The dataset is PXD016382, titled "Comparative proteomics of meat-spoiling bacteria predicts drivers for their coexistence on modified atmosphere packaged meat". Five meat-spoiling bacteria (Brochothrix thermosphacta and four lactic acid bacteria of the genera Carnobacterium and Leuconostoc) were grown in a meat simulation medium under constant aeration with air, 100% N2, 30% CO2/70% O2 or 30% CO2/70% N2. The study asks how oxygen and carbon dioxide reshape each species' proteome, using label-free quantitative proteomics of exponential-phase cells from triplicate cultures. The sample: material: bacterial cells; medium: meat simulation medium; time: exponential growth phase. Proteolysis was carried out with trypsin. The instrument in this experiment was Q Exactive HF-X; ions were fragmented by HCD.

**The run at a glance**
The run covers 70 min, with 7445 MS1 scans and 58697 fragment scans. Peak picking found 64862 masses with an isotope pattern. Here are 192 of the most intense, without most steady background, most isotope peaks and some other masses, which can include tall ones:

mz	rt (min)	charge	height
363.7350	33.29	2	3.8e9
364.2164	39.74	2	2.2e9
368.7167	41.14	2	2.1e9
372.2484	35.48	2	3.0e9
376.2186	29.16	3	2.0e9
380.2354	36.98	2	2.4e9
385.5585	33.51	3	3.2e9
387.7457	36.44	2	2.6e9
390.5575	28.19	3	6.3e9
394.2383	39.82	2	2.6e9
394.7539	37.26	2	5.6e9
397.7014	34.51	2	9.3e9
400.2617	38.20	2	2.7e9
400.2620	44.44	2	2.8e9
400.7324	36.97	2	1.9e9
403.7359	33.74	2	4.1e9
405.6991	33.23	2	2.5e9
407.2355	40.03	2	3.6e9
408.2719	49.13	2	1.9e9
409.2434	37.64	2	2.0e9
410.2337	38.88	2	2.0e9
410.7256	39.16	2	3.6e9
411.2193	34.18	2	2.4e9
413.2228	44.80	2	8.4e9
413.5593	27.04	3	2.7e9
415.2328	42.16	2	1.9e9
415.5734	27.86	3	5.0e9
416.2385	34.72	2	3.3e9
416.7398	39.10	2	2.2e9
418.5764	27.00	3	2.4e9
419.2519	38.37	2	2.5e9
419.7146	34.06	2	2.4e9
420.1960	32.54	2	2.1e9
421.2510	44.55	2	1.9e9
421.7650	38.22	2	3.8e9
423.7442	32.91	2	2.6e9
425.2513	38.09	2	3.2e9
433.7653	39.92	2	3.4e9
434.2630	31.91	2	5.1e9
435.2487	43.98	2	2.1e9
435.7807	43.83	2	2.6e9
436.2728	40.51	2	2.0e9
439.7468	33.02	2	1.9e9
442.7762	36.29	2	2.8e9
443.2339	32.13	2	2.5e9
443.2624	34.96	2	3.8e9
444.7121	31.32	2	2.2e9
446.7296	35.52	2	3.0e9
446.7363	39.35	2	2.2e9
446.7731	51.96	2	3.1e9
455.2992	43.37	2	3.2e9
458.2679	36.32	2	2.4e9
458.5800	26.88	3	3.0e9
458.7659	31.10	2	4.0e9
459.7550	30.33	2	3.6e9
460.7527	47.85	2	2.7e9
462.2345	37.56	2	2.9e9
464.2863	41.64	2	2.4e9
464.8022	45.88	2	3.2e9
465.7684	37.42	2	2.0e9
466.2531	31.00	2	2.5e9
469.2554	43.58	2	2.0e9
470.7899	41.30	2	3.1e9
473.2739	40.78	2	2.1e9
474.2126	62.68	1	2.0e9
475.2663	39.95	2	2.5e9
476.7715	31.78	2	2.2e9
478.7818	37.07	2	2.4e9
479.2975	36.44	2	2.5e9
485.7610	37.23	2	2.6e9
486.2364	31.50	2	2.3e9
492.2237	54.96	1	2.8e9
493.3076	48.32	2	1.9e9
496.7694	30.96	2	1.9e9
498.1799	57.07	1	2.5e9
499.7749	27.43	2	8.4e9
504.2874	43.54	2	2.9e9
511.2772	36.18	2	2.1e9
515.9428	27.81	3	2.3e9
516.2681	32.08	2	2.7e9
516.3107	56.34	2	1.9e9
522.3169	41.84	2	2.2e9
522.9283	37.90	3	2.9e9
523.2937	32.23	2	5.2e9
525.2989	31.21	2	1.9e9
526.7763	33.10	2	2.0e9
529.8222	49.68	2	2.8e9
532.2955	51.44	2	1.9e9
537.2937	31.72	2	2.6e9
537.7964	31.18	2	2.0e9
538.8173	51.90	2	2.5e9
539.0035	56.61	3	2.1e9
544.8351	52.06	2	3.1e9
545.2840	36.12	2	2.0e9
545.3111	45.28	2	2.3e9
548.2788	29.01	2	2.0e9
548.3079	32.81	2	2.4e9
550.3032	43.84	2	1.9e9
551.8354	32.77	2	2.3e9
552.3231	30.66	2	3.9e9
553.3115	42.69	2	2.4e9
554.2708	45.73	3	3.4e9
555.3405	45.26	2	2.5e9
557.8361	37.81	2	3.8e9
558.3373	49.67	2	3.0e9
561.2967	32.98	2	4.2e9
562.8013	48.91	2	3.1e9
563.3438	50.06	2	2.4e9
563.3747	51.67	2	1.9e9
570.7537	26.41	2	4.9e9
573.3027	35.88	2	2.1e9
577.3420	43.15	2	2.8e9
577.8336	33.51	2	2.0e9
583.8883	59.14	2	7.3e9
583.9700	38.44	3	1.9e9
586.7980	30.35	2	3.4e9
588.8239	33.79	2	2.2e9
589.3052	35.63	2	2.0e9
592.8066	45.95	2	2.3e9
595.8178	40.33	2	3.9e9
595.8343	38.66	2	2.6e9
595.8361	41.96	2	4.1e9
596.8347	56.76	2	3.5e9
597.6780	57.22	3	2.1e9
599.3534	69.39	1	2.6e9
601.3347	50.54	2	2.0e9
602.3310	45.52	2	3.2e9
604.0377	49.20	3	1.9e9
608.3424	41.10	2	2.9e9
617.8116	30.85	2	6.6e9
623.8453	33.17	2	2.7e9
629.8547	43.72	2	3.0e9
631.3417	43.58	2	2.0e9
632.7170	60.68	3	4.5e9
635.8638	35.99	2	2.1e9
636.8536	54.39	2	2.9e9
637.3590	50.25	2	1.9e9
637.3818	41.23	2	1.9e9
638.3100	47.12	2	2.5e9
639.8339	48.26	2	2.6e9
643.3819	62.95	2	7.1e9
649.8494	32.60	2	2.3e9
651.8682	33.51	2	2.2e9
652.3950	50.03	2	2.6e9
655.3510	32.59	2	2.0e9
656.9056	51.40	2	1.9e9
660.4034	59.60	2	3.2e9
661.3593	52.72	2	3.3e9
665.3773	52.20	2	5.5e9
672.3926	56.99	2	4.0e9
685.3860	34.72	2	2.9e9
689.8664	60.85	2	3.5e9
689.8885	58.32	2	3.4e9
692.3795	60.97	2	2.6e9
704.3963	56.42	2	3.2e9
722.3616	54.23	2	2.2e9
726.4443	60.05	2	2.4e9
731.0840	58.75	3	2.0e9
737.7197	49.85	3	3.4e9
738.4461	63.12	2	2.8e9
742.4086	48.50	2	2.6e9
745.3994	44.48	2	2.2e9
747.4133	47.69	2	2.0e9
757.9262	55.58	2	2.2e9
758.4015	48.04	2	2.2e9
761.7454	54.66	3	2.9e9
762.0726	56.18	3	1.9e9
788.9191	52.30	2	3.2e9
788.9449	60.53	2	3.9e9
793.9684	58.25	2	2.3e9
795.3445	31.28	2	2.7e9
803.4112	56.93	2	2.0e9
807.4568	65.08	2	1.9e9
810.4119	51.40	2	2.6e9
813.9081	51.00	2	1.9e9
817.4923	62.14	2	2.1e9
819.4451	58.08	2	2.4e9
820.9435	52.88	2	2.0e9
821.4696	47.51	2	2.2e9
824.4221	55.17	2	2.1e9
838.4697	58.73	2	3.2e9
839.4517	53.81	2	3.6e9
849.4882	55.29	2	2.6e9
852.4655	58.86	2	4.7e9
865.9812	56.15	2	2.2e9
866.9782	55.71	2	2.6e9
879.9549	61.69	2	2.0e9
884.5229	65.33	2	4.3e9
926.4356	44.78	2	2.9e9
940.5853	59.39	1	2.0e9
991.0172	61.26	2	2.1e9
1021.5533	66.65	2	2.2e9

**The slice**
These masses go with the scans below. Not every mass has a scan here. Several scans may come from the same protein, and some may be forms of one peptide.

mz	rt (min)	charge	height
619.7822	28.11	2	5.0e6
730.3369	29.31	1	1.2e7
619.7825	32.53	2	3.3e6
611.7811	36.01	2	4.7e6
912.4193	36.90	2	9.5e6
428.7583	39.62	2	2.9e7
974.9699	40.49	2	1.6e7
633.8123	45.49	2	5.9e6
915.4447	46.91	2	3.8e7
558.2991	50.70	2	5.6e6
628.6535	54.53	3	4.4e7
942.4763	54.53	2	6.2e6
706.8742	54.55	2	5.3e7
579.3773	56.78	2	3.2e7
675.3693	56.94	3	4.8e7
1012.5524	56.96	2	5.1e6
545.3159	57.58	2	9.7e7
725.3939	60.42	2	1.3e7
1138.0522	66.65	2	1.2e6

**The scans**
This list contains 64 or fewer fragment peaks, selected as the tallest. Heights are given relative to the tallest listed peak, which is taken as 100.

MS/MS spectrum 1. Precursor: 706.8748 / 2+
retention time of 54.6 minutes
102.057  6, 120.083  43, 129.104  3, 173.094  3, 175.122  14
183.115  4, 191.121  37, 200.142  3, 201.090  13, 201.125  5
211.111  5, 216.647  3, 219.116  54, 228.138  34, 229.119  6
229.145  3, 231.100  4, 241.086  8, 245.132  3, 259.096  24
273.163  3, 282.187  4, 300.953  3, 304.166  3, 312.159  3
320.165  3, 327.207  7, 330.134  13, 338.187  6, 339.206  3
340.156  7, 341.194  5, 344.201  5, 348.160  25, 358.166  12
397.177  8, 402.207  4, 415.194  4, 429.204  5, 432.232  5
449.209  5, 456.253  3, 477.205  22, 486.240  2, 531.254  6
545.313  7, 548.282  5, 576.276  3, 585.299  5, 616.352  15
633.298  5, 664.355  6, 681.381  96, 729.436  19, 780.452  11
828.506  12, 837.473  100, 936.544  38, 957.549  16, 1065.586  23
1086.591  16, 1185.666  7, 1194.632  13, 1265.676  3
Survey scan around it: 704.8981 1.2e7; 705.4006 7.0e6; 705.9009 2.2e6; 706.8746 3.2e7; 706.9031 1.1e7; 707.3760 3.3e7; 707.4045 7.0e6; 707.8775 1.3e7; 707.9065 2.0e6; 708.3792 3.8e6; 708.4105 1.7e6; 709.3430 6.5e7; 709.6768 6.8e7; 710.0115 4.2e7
Peak labels: y1 +R = 175.122; y2 +Y = 338.187; y5 +PFV = 681.381; y6 +V = 780.452; y7 +G = 837.473; y8 +V = 936.544; y9 +E = 1065.586; y10 +E = 1194.632; y11 +A = 1265.676; b2 +FA = 219.116; b3 +E = 348.160; b4 +E = 477.205; b5 +V = 576.276; b6 +G = 633.298; y5-NH3 = 664.355; a2 = 191.121; a3 = 320.165; a4 = 449.209; a5 = 548.282; int AE-CO = 173.094; int AE = 201.090; int EV-CO = 201.125; int EV-H2O = 211.111; int EV = 229.119; int EE-CO = 231.100; int EE-H2O = 241.086; int PF = 245.132; int EE = 259.096; int AEE = 330.134; int EEV-H2O = 340.156; int VPF = 344.201; int EEV = 358.166; int AEEV = 429.204; imm(E) = 102.057; imm(F) = 120.083
Sequence: FAEEVGVPFVYR
Match probability: 99%
Probable co-eluting peptide: LNVEEVIALQER (2+, m/z 706.91): b2 = 228.138; y2 = 304.166; b3 = 327.207; b4 = 456.253; y4 = 545.313; b5 = 585.299; y5 = 616.352; y6 = 729.436; y7 = 828.506; y8 = 957.549; y9 = 1086.591; y10 = 1185.666

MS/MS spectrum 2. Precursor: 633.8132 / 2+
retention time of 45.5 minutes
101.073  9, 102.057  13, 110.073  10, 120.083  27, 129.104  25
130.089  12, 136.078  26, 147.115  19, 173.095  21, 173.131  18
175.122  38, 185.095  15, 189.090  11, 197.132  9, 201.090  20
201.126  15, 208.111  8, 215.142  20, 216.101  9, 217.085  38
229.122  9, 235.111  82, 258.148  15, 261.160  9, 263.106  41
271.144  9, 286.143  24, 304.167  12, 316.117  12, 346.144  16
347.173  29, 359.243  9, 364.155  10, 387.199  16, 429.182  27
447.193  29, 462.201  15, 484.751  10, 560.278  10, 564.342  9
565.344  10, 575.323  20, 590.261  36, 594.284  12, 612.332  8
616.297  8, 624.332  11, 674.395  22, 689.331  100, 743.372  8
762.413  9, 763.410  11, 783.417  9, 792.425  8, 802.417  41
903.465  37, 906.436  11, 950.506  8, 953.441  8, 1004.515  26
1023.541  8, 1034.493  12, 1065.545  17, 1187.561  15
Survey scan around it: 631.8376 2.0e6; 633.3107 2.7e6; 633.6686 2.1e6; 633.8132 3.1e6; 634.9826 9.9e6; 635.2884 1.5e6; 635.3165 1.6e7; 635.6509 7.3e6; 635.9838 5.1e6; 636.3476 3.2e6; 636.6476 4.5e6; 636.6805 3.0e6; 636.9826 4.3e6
Peak labels: y1 +R = 175.122; y3 +GD = 347.173; y4 +N[+0.9840] = 462.201; y5 +Q = 590.261; y6 +V = 689.331; y7 +I = 802.417; y8 +T = 903.465; y9 +T = 1004.515; b2 +DF = 263.106; b3 +T = 364.155; b3-H2O = 346.144; b4-H2O = 447.193; b5-H2O = 560.278; a2 = 235.111; int TI-H2O = 197.132; int TI = 215.142; imm(Q) = 101.073; imm(F) = 120.083
Sequence: DFTTIVQN[+0.9840]GDR
Match probability: 99%

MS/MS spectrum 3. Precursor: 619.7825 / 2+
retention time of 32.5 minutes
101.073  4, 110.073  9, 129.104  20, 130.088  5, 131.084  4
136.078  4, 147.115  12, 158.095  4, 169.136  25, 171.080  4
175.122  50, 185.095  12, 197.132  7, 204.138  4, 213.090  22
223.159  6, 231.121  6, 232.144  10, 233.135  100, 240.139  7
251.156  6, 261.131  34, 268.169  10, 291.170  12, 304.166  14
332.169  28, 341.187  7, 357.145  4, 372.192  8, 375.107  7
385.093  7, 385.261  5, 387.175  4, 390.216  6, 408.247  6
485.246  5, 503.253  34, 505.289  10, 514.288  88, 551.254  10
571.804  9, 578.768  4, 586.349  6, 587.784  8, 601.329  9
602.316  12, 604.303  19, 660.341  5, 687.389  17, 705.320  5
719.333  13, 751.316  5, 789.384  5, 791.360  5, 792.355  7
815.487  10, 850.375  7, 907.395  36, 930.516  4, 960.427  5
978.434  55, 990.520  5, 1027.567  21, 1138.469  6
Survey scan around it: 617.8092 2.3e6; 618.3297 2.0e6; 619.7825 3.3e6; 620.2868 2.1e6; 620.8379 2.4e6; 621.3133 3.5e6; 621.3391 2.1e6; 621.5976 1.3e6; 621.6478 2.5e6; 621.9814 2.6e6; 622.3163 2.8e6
Peak labels: y1 +K = 147.115; y2 +G = 204.138; y3 +S = 291.170; y5 +PD = 503.253; y6 +T = 604.303; y7 +D = 719.333; y8 +M = 850.375; y9 +G = 907.395; y10 +A = 978.434; b2 +M[+15.9949]I = 261.131; b3 +A = 332.169; y1-H2O = 129.104; y1-NH3 = 130.088; y5-H2O = 485.246; y10-H2O = 960.427; b2-CH4SO = 197.132; b3-CH4SO = 268.169; a2 = 233.135; precursor-CH4SO^2 = 587.784; int PD-CO = 185.095; int PD = 213.090; int PDSG = 357.145
Sequence: M[+15.9949]IAGMDTPDSGK
Match probability: 99%

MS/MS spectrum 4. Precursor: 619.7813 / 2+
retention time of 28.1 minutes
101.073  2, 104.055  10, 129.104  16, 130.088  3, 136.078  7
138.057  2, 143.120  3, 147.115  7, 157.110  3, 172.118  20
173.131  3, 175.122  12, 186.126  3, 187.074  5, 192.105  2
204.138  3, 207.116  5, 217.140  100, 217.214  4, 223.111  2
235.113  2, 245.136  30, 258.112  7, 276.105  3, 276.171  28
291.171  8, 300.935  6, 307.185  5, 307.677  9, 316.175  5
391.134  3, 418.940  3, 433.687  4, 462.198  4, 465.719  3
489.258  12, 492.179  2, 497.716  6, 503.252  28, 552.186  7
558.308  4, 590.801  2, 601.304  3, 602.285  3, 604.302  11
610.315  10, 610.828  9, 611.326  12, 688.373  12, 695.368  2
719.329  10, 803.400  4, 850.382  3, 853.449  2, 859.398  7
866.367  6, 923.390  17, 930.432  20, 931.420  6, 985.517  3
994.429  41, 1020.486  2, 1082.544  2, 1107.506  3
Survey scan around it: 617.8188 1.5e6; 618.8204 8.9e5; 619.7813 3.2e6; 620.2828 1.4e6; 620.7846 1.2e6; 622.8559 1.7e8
Same precursor as scan 3, but 4 min earlier. A modification may sit on another residue here, which would move the fragments between the two sites. The peaks in common include that scan's y1, y2, y3, y5, y6 and y7.
Peak labels: y1 +K = 147.115; y2 +G = 204.138; y3 +S = 291.171; y5 +PD = 503.252; y6 +T = 604.302; y7 +D = 719.329; y8 +M[+15.9949] = 866.367; y8^2 = 433.687; y9 +G = 923.390; y9^2 = 462.198; y10 +A = 994.429; y10^2 = 497.716; y11 +I = 1107.506; b2 +MI = 245.136; b3 +A = 316.175; y1-H2O = 129.104; y1-NH3 = 130.088; y2-H2O = 186.126; y10-CH4SO = 930.432; y10-CH4SO^2 = 465.719; a2 = 217.140; int AGM[+15.9949] = 276.105; int AGM[+15.9949]D = 391.134; imm(M) = 104.055
Sequence: MIAGM[+15.9949]DTPDSGK
Match probability: 99%

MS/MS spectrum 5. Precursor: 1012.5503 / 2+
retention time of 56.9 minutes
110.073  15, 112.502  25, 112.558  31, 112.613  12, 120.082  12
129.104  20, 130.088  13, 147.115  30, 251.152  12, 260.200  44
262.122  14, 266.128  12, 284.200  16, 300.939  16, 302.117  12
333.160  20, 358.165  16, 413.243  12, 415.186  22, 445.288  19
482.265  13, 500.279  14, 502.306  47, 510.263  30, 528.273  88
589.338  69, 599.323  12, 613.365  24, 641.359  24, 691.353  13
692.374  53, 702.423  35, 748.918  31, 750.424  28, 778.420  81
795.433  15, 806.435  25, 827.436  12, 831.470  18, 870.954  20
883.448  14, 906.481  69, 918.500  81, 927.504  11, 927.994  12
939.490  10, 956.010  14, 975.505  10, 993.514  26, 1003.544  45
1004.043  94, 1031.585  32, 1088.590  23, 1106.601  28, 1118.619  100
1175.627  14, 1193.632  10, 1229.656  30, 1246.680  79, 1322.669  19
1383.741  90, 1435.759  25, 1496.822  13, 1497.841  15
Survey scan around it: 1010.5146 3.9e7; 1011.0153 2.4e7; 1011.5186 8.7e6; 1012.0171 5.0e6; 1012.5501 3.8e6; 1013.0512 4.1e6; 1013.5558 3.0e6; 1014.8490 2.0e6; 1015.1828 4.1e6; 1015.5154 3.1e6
Peak labels: y1 +K = 147.115; y2 +L = 260.200; y5 +GGQ = 502.306; y6 +S = 589.338; y7 +L = 702.423; y8 +E = 831.470; y9 +S = 918.500; y10 +I = 1031.585; y11 +S = 1118.619; y12 +Q = 1246.680; y13 +H = 1383.741; y13^2 = 692.374; y14 +I = 1496.822; y14^2 = 748.918; y15^2 +D = 806.435; y16^2 +E = 870.954; y17^2 +I = 927.504; y18^2 +G = 956.010; b3 +LGI = 284.200; b4 +E = 413.243; b5 +D = 528.273; b6 +I = 641.359; b7 +H = 778.420; b8 +Q = 906.481; b9 +S = 993.514; b10 +I = 1106.601; b11 +S = 1193.632; b12 +E = 1322.669; b13 +L = 1435.759; b18^2 = 939.490; y1-H2O = 129.104; y1-NH3 = 130.088; y12-NH3 = 1229.656; b5-H2O = 510.263; b9-H2O = 975.505; b10-H2O = 1088.590; b11-H2O = 1175.627; a5 = 500.279; a6 = 613.365; a7 = 750.424; precursor-H2O^2 = 1003.544; precursor-NH3^2 = 1004.043; int IH = 251.152; int HQ = 266.128; int IED = 358.165; int GIED = 415.186; imm(H) = 110.073
Sequence: LGIEDIHQSISELSGGQLK
Match probability: 99%

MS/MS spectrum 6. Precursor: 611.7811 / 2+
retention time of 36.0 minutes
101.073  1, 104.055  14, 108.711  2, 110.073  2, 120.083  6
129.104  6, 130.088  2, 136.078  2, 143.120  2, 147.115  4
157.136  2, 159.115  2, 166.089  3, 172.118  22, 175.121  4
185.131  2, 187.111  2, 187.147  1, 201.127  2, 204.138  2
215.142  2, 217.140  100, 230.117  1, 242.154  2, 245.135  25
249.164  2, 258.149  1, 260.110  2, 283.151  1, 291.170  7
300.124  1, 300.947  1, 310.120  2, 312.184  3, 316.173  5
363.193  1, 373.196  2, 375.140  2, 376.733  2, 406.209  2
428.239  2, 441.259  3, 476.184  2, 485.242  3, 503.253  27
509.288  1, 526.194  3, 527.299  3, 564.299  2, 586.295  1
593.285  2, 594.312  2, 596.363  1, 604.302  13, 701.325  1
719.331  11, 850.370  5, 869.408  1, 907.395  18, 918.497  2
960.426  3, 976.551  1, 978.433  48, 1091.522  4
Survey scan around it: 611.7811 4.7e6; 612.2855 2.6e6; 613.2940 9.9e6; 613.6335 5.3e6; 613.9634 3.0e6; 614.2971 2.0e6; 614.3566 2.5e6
Compared with scan 4, this peptide measures about 16.00 Da lighter. Recurring here: scan 4's b2, b3, y1, y2, y3, y5, y6 and y7. Moved by the same mass: scan 4's y8 to 850.370, y9 to 907.395, y10 to 978.433, y11 to 1091.522.
Peak labels: y1 +K = 147.115; y2 +G = 204.138; y3 +S = 291.170; y5 +PD = 503.253; y6 +T = 604.302; y7 +D = 719.331; y8 +M = 850.370; y9 +G = 907.395; y10 +A = 978.433; y11 +I = 1091.522; b2 +MI = 245.135; b3 +A = 316.173; b4 +G = 373.196; y1-H2O = 129.104; y1-NH3 = 130.088; y2-NH3 = 187.111; y5-H2O = 485.242; y6-H2O = 586.295; y7-H2O = 701.325; y10-H2O = 960.426; a2 = 217.140; int IA-CO = 157.136; int IA = 185.131; int IAG = 242.154; int AGM = 260.110; int PDS = 300.124; int AGMD = 375.140; imm(M) = 104.055
Sequence: MIAGMDTPDSGK
Match probability: 90%

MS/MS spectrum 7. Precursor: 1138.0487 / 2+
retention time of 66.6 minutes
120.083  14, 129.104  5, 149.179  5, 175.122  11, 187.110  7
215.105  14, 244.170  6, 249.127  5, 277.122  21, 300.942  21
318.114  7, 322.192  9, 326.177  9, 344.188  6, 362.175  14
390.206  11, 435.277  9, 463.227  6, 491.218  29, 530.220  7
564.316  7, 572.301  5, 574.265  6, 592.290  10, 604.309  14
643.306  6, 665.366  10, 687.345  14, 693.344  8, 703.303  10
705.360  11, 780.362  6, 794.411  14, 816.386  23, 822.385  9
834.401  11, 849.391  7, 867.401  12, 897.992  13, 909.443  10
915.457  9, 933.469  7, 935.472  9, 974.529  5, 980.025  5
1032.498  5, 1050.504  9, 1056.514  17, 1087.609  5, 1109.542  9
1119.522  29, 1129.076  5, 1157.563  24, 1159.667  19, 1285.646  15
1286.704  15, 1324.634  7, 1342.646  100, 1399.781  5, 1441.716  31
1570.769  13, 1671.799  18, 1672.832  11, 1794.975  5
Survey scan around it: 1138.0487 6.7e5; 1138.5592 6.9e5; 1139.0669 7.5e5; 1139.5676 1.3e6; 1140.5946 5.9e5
Peak labels: y1 +R = 175.122; y2 +F = 322.192; y3 +L = 435.277; y4 +E = 564.316; y5 +T = 665.366; y6 +E = 794.411; y7 +D = 909.443; y8 +F = 1056.514; y9 +T = 1157.563; y10^2 +Q = 643.306; y11 +G = 1342.646; y12 +V = 1441.716; y13 +E = 1570.769; y14 +T = 1671.799; b2 +DV = 215.105; b3 +F = 362.175; b4 +E = 491.218; b5 +L = 604.309; b6 +T = 705.360; b7 +E = 834.401; b8 +V = 933.469; y11-H2O = 1324.634; b6-H2O = 687.345; b7-H2O = 816.386; b8-H2O = 915.457; a2 = 187.110; a4 = 463.227; int TF = 249.127; int FE = 277.122; int ELT-H2O = 326.177; int ELT = 344.188; int FEL = 390.206; imm(F) = 120.083
Sequence: DVFELTEVGQTFDETELFR
Match probability: 90%

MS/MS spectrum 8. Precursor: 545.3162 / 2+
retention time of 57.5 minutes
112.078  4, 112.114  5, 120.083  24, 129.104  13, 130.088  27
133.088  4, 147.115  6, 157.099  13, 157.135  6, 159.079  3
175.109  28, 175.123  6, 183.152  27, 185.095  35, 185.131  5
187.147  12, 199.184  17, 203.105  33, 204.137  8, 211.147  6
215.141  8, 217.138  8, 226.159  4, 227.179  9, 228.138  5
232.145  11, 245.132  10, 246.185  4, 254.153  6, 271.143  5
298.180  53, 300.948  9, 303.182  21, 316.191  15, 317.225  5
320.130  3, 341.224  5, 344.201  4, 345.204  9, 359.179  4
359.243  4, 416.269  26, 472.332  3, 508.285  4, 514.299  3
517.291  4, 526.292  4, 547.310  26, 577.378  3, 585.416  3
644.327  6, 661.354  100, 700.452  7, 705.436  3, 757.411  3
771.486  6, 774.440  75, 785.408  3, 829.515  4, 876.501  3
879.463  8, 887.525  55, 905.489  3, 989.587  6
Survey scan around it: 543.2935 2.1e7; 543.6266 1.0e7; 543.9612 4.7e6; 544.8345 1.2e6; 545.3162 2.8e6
Peak labels: y1 +R = 175.123; y2 +G = 232.145; y3 +A = 303.182; y4 +L = 416.269; y5 +M = 547.310; y6 +N = 661.354; y7 +L = 774.440; y8 +L = 887.525; b2 +TT = 203.105; b3 +L = 316.191; y6-NH3 = 644.327; y7-NH3 = 757.411; b2-H2O = 185.095; b3-H2O = 298.180; b5-NH3 = 526.292; a2 = 175.109; int LA-CO = 157.135; int LA = 185.131; int TL-CO = 187.147; int LL-CO = 199.184; int TL = 215.141; int LL = 227.179; int LN = 228.138; int LLN = 341.224; int LNM = 359.179
Sequence: TTLLNMLAGR
Match probability: 99%
Probable co-eluting peptide: GDFADLIAIR (2+, m/z 545.81): b3 = 320.130; y3 = 359.243; y4 = 472.332; y5 = 585.416; y7 = 771.486

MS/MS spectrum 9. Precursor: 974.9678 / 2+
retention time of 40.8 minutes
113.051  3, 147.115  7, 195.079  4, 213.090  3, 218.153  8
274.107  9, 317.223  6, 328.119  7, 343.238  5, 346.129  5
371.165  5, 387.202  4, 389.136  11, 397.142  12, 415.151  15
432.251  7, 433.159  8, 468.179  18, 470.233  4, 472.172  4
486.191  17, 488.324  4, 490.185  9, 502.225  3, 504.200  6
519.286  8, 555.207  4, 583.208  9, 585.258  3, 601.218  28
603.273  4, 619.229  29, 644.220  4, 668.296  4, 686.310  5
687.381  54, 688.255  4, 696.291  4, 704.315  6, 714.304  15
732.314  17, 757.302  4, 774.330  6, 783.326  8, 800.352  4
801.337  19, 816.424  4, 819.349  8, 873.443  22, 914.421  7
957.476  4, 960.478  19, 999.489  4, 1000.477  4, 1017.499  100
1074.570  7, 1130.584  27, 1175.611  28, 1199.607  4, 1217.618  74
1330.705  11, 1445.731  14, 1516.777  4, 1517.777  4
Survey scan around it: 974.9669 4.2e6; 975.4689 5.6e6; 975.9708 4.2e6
Peak labels: y1 +K = 147.115; y2 +A = 218.153; y3 +V = 317.223; y4 +D = 432.251; y5 +S = 519.286; y7 +PA = 687.381; y8 +E = 816.424; y9 +G = 873.443; y10 +S = 960.478; y11 +G = 1017.499; y12 +I = 1130.584; y13 +S = 1217.618; y14 +I = 1330.705; y15 +D = 1445.731; y16 +A = 1516.777; b3 +ETD = 346.129; b4 +S = 433.159; b5 +A = 504.200; b6 +D = 619.229; b7 +I = 732.314; b8 +S = 819.349; y11-H2O = 999.489; y11-NH3 = 1000.477; y13-H2O = 1199.607; b2-H2O = 213.090; b3-H2O = 328.119; b4-H2O = 415.151; b5-H2O = 486.191; b6-H2O = 601.218; b7-H2O = 714.304; b8-H2O = 801.337; b9-H2O = 914.421; a7 = 704.315; int DSA = 274.107; int DSAD = 389.136; int PASDV = 470.233; y16 iso1 = 1517.777
Sequence: ETDSADISIGSGEPASDVAK
Match probability: 99%

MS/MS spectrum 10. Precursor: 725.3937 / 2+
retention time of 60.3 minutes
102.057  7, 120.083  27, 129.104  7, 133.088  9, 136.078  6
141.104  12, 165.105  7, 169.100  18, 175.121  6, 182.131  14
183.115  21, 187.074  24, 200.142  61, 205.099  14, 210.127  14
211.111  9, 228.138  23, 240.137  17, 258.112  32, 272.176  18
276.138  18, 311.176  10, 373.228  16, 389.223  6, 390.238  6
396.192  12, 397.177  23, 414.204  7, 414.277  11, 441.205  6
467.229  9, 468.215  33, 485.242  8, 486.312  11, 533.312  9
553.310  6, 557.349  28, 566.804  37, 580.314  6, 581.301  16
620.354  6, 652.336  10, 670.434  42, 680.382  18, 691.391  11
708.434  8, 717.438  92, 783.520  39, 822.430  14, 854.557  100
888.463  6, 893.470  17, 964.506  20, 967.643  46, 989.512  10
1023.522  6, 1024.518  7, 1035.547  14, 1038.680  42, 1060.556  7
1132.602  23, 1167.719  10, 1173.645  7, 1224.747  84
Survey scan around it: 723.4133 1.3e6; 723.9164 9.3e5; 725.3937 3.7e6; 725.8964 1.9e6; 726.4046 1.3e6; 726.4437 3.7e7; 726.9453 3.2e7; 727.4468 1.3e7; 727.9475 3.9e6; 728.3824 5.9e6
Peak labels: y4 = 390.238; y6 +MV = 620.354; y7 +A = 691.391; y8 +M = 822.430; y9 +A = 893.470; y10 +A = 964.506; y11 +A = 1035.547; y12 +P = 1132.602; y12^2 = 566.804; b2 +FG = 205.099; b11 = 1060.556; y1-H2O = 129.104; y2-H2O = 200.142; imm(F) = 120.083
Sequence: FGLPAAAMAMVATAK
Match probability: 99%

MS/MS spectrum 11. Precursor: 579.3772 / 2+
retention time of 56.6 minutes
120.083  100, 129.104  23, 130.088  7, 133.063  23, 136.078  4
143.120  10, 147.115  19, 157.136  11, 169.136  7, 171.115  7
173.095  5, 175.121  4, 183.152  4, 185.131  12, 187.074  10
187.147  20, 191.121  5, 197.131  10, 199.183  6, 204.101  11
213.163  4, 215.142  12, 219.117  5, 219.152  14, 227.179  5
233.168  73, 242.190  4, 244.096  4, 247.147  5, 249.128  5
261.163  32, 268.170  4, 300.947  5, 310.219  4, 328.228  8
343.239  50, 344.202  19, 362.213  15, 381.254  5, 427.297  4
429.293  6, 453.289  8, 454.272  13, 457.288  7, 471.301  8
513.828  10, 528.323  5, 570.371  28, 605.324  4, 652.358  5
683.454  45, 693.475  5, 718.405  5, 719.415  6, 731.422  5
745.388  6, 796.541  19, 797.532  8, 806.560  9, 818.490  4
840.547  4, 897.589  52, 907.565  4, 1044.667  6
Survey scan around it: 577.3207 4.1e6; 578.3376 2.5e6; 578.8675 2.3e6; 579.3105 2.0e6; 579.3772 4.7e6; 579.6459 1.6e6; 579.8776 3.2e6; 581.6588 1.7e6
Peak labels: y1 +K = 147.115; y3 +PV = 343.239; y4 +Q = 471.301; y5 +V = 570.371; y6 +L = 683.454; y7 +I = 796.541; y8 +T = 897.589; y9 +F = 1044.667; b2 +LF = 261.163; b3 +T = 362.213; y1-H2O = 129.104; y1-NH3 = 130.088; y4-H2O = 453.289; y4-NH3 = 454.272; y9-H2O^2 = 513.828; b3-H2O = 344.202; b4-H2O = 457.288; a2 = 233.168; int PV-CO = 169.136; int TI-CO = 187.147; int PV = 197.131; int IL-CO = 199.183; int LV = 213.163; int TI = 215.142; int IL = 227.179; int FT = 249.128; int TIL-H2O = 310.219; int TIL = 328.228; int TILV = 427.297; imm(F) = 120.083
Sequence: LFTILVQPVK
Match probability: 99%

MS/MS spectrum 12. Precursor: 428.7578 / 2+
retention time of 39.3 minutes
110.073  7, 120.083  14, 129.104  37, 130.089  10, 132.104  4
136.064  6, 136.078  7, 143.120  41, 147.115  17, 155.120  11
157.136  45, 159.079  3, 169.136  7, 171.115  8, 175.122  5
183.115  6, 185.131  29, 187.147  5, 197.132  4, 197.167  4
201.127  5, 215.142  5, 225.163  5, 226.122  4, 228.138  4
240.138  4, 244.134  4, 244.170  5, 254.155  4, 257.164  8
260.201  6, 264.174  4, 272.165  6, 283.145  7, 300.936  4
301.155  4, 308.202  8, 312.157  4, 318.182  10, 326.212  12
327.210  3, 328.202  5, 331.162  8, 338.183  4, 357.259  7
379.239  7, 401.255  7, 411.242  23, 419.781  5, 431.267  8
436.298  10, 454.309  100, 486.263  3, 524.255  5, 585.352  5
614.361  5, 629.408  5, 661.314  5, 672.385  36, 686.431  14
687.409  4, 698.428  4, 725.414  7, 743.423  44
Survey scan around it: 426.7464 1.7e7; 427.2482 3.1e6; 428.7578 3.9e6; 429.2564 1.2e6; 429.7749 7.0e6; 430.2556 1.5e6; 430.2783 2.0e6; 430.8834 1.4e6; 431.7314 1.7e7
Peak labels: y1 +K = 147.115; y2 +L = 260.201; y3 +P = 357.259; y4 +P = 454.309; y5 +M = 585.352; y6 +S = 672.385; y7 +A = 743.423; b2 +IA = 185.131; b3 +S = 272.165; y1-H2O = 129.104; y1-NH3 = 130.089; y4-H2O = 436.298; y7-H2O = 725.414; b3-H2O = 254.155; a2 = 157.136; a3 = 244.170; int AS = 159.079; int PPL = 308.202
Sequence: IASMPPLK
Match probability: 99%

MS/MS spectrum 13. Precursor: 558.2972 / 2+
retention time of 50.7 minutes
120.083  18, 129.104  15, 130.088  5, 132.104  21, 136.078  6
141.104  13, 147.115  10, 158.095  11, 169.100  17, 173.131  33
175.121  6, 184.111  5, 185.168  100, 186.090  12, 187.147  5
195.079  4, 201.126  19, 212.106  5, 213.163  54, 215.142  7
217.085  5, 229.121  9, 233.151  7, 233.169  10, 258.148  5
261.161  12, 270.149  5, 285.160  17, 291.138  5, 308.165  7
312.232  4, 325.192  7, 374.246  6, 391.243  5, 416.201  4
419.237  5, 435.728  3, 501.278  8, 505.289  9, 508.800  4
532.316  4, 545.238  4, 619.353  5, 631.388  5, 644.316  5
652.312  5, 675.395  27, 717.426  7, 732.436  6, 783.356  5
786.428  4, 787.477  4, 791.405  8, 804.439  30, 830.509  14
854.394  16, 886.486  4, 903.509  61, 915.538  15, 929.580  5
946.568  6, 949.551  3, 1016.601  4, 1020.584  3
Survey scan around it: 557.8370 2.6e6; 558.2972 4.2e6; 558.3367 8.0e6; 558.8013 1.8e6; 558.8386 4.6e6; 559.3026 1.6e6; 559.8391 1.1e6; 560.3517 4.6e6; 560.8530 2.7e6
Peak labels: y1 +L = 132.104; y2 +T = 233.151; y6 = 791.405; y8^2 +PL = 501.278; b2 +NP = 212.106; b3 +L = 325.192; y2-H2O = 215.142; y7-H2O = 886.486; b2-NH3 = 195.079; b3-NH3 = 308.165; a2 = 184.111
Sequence: NPLKWEDTL
Match probability: 90%

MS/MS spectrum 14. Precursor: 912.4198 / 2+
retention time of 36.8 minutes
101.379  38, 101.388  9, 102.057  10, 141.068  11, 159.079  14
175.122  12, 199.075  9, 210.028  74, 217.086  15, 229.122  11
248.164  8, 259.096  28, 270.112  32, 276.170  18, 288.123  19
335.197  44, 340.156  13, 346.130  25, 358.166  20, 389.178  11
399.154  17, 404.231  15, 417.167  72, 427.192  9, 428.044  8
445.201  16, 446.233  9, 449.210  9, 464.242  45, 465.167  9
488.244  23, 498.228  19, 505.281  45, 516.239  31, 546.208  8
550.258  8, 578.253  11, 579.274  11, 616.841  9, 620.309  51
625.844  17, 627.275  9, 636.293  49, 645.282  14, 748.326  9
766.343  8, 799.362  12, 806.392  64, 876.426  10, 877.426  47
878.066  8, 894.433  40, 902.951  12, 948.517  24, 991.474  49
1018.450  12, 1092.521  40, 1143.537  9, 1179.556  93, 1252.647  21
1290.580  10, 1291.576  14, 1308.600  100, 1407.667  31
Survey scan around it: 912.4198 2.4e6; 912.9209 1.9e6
Peak labels: y1 +R = 175.122; y2 +T = 276.170; y3 +Q = 404.231; y4 +T = 505.281; y5 +D = 620.309; y6 +W = 806.392; y7 +A = 877.426; y8 +N = 991.474; y9 +T = 1092.521; y10 +S = 1179.556; y11 +E = 1308.600; y12 +V = 1407.667; b2 +AS = 159.079; b3 +E = 288.123; b4 +E = 417.167; b5 +V = 516.239; b6 +E = 645.282; b10 = 1018.450; y11-H2O = 1290.580; y11-NH3 = 1291.576; b2-H2O = 141.068; b3-H2O = 270.112; b4-H2O = 399.154; b5-H2O = 498.228; b6-H2O = 627.275; a5 = 488.244; int SE-H2O = 199.075; int SE = 217.086; int EV = 229.122; int EE = 259.096; int EEV-H2O = 340.156; int SEE = 346.130; int EEV = 358.166; int SEEV = 445.201; imm(E) = 102.057
Sequence: ASEEVESTNAWDTQTR
Match probability: 99%

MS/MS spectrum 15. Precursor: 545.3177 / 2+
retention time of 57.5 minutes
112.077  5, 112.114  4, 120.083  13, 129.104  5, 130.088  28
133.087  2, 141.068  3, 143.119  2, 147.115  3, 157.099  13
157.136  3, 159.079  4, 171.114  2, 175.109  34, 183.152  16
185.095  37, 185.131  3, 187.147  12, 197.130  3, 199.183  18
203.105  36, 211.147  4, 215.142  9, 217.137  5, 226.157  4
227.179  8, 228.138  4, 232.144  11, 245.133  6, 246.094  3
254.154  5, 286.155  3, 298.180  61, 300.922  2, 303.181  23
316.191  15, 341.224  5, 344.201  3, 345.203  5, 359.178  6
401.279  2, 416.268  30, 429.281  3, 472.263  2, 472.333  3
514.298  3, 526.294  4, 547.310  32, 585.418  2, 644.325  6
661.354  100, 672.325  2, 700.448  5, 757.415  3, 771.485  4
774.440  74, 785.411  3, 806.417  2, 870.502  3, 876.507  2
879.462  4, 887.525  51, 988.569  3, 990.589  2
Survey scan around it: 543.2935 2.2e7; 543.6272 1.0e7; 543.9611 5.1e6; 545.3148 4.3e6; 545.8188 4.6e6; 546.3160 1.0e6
Same precursor as scan 8 and at about the same time. Recurring here: scan 8's b3, y2, y3, y4, y5, y6, y7 and y8.
Peak labels: y2 +GR = 232.144; y3 +A = 303.181; y4 +L = 416.268; y5 +M = 547.310; y6 +N = 661.354; y7 +L = 774.440; y8 +L = 887.525; y9 +T = 988.569; b2 +TT = 203.105; b3 +L = 316.191; b4 +L = 429.281; y3-NH3 = 286.155; y6-NH3 = 644.325; y7-NH3 = 757.415; y8-NH3 = 870.502; b2-H2O = 185.095; b3-H2O = 298.180; b5-NH3 = 526.294; a2 = 175.109; a4 = 401.279; int LA-CO = 157.136; int LA = 185.131; int TL-CO = 187.147; int TL-H2O = 197.130; int LL-CO = 199.183; int TL = 215.142; int LL = 227.179; int LN = 228.138; int NM = 246.094; int LLN = 341.224; int LNM = 359.178; int LLNM = 472.263
Sequence: TTLLNMLAGR
Match probability: 99%
Probable co-eluting peptide: GDFADLIAIR (2+, m/z 545.81): y4 = 472.333; y5 = 585.418; y6 = 700.448; y7 = 771.485

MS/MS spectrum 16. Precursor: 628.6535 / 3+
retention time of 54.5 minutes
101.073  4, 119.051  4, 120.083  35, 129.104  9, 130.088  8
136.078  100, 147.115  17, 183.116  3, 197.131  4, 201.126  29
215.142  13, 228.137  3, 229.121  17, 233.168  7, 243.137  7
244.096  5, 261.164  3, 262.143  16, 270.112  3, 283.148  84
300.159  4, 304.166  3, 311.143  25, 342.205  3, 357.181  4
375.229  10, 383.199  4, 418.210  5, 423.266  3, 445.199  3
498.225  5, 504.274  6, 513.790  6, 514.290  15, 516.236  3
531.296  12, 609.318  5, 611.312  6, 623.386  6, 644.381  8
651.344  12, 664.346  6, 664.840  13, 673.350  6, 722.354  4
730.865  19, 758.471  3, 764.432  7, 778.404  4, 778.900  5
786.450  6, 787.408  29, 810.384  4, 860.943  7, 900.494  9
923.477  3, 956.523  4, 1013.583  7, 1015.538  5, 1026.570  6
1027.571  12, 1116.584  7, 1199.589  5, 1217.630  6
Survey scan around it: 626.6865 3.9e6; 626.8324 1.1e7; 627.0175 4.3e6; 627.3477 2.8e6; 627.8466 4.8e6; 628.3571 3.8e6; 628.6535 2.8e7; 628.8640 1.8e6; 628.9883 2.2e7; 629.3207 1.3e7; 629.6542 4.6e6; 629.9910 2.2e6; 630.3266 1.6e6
Peak labels: y1 +K = 147.115; y2 +D = 262.143; y3 +L = 375.229; y4 +E = 504.274; y5 +F = 651.344; y6 +I = 764.432; y8 +NH = 1015.538; y9 +T = 1116.584; y10 +T = 1217.630; y10^2 = 609.318; y11^2 +Q = 673.350; y12^2 +D = 730.865; y13^2 +L = 787.408; y14^2 +F = 860.943; b2 +YF = 311.143; y1-H2O = 129.104; y1-NH3 = 130.088; y11-H2O^2 = 664.346; y11-NH3^2 = 664.840; y12-NH3^2 = 722.354; y13-H2O^2 = 778.404; y13-NH3^2 = 778.900; a2 = 283.148; int LD-CO = 201.126; int EL-CO = 215.142; int LD = 229.121; int FL-CO = 233.168; int EL = 243.137; int DQ = 244.096; int FL = 261.164; int LDQ = 357.181; imm(Q) = 101.073; imm(F) = 120.083; imm(Y) = 136.078
Sequence: YFLDQTTNHIFELDK
Match probability: 99%

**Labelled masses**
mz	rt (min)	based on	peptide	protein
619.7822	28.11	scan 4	MIAGM[+15.9949]DTPDSGK	ABC transporter ATP-binding protein (A0A1D2LAS6)
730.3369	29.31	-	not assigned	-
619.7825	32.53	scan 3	M[+15.9949]IAGMDTPDSGK	ABC transporter ATP-binding protein (A0A1D2LAS6)
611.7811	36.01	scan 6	MIAGMDTPDSGK	ABC transporter ATP-binding protein (A0A1D2LAS6)
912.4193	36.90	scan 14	ASEEVESTNAWDTQTR	ABC transporter ATP-binding protein (A0A1D2LAS6)
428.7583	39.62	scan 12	IASMPPLK	Putative pyruvate oxidase, thiamin-dependent, FAD-binding (A0A2X0Q197)
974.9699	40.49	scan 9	ETDSADISIGSGEPASDVAK	YceG-like family protein (A0A1D2KV89)
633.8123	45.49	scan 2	DFTTIVQN[+0.9840]GDR	ABC transporter ATP-binding protein (A0A1D2LAS6)
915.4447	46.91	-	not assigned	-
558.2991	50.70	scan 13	NPLKWEDTL	yqeG
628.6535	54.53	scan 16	YFLDQTTNHIFELDK	ABC transporter ATP-binding protein (A0A1D2LAS6)
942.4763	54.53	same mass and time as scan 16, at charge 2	YFLDQTTNHIFELDK	ABC transporter ATP-binding protein (A0A1D2LAS6)
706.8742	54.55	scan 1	FAEEVGVPFVYR	yqeG
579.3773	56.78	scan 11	LFTILVQPVK	yqeG
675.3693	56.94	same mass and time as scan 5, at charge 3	LGIEDIHQSISELSGGQLK	ABC transporter ATP-binding protein (A0A1D2LAS6)
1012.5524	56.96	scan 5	LGIEDIHQSISELSGGQLK	ABC transporter ATP-binding protein (A0A1D2LAS6)
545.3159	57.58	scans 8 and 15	TTLLNMLAGR	ABC transporter ATP-binding protein (A0A1D2LAS6)
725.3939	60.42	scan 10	FGLPAAAMAMVATAK	nagP
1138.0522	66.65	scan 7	DVFELTEVGQTFDETELFR	ABC transporter ATP-binding protein (A0A1D2LAS6)

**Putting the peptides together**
- Scans 1, 11 and 13: 3 peptides of Putative phosphatase (yqeG, A0A2X0S1L9). These scans cover residues 78-89, 131-140 and 165-173 of its 173 residues.
- Scans 2, 3, 4, 5, 6, 7, 8, 14, 15 and 16: 7 peptides of ABC transporter ATP-binding protein (BTBSAS_140015, A0A1D2LAS6). These scans cover residues 48-59, 124-139, 147-165, 216-230, 318-347 and 359-368 of its 632 residues.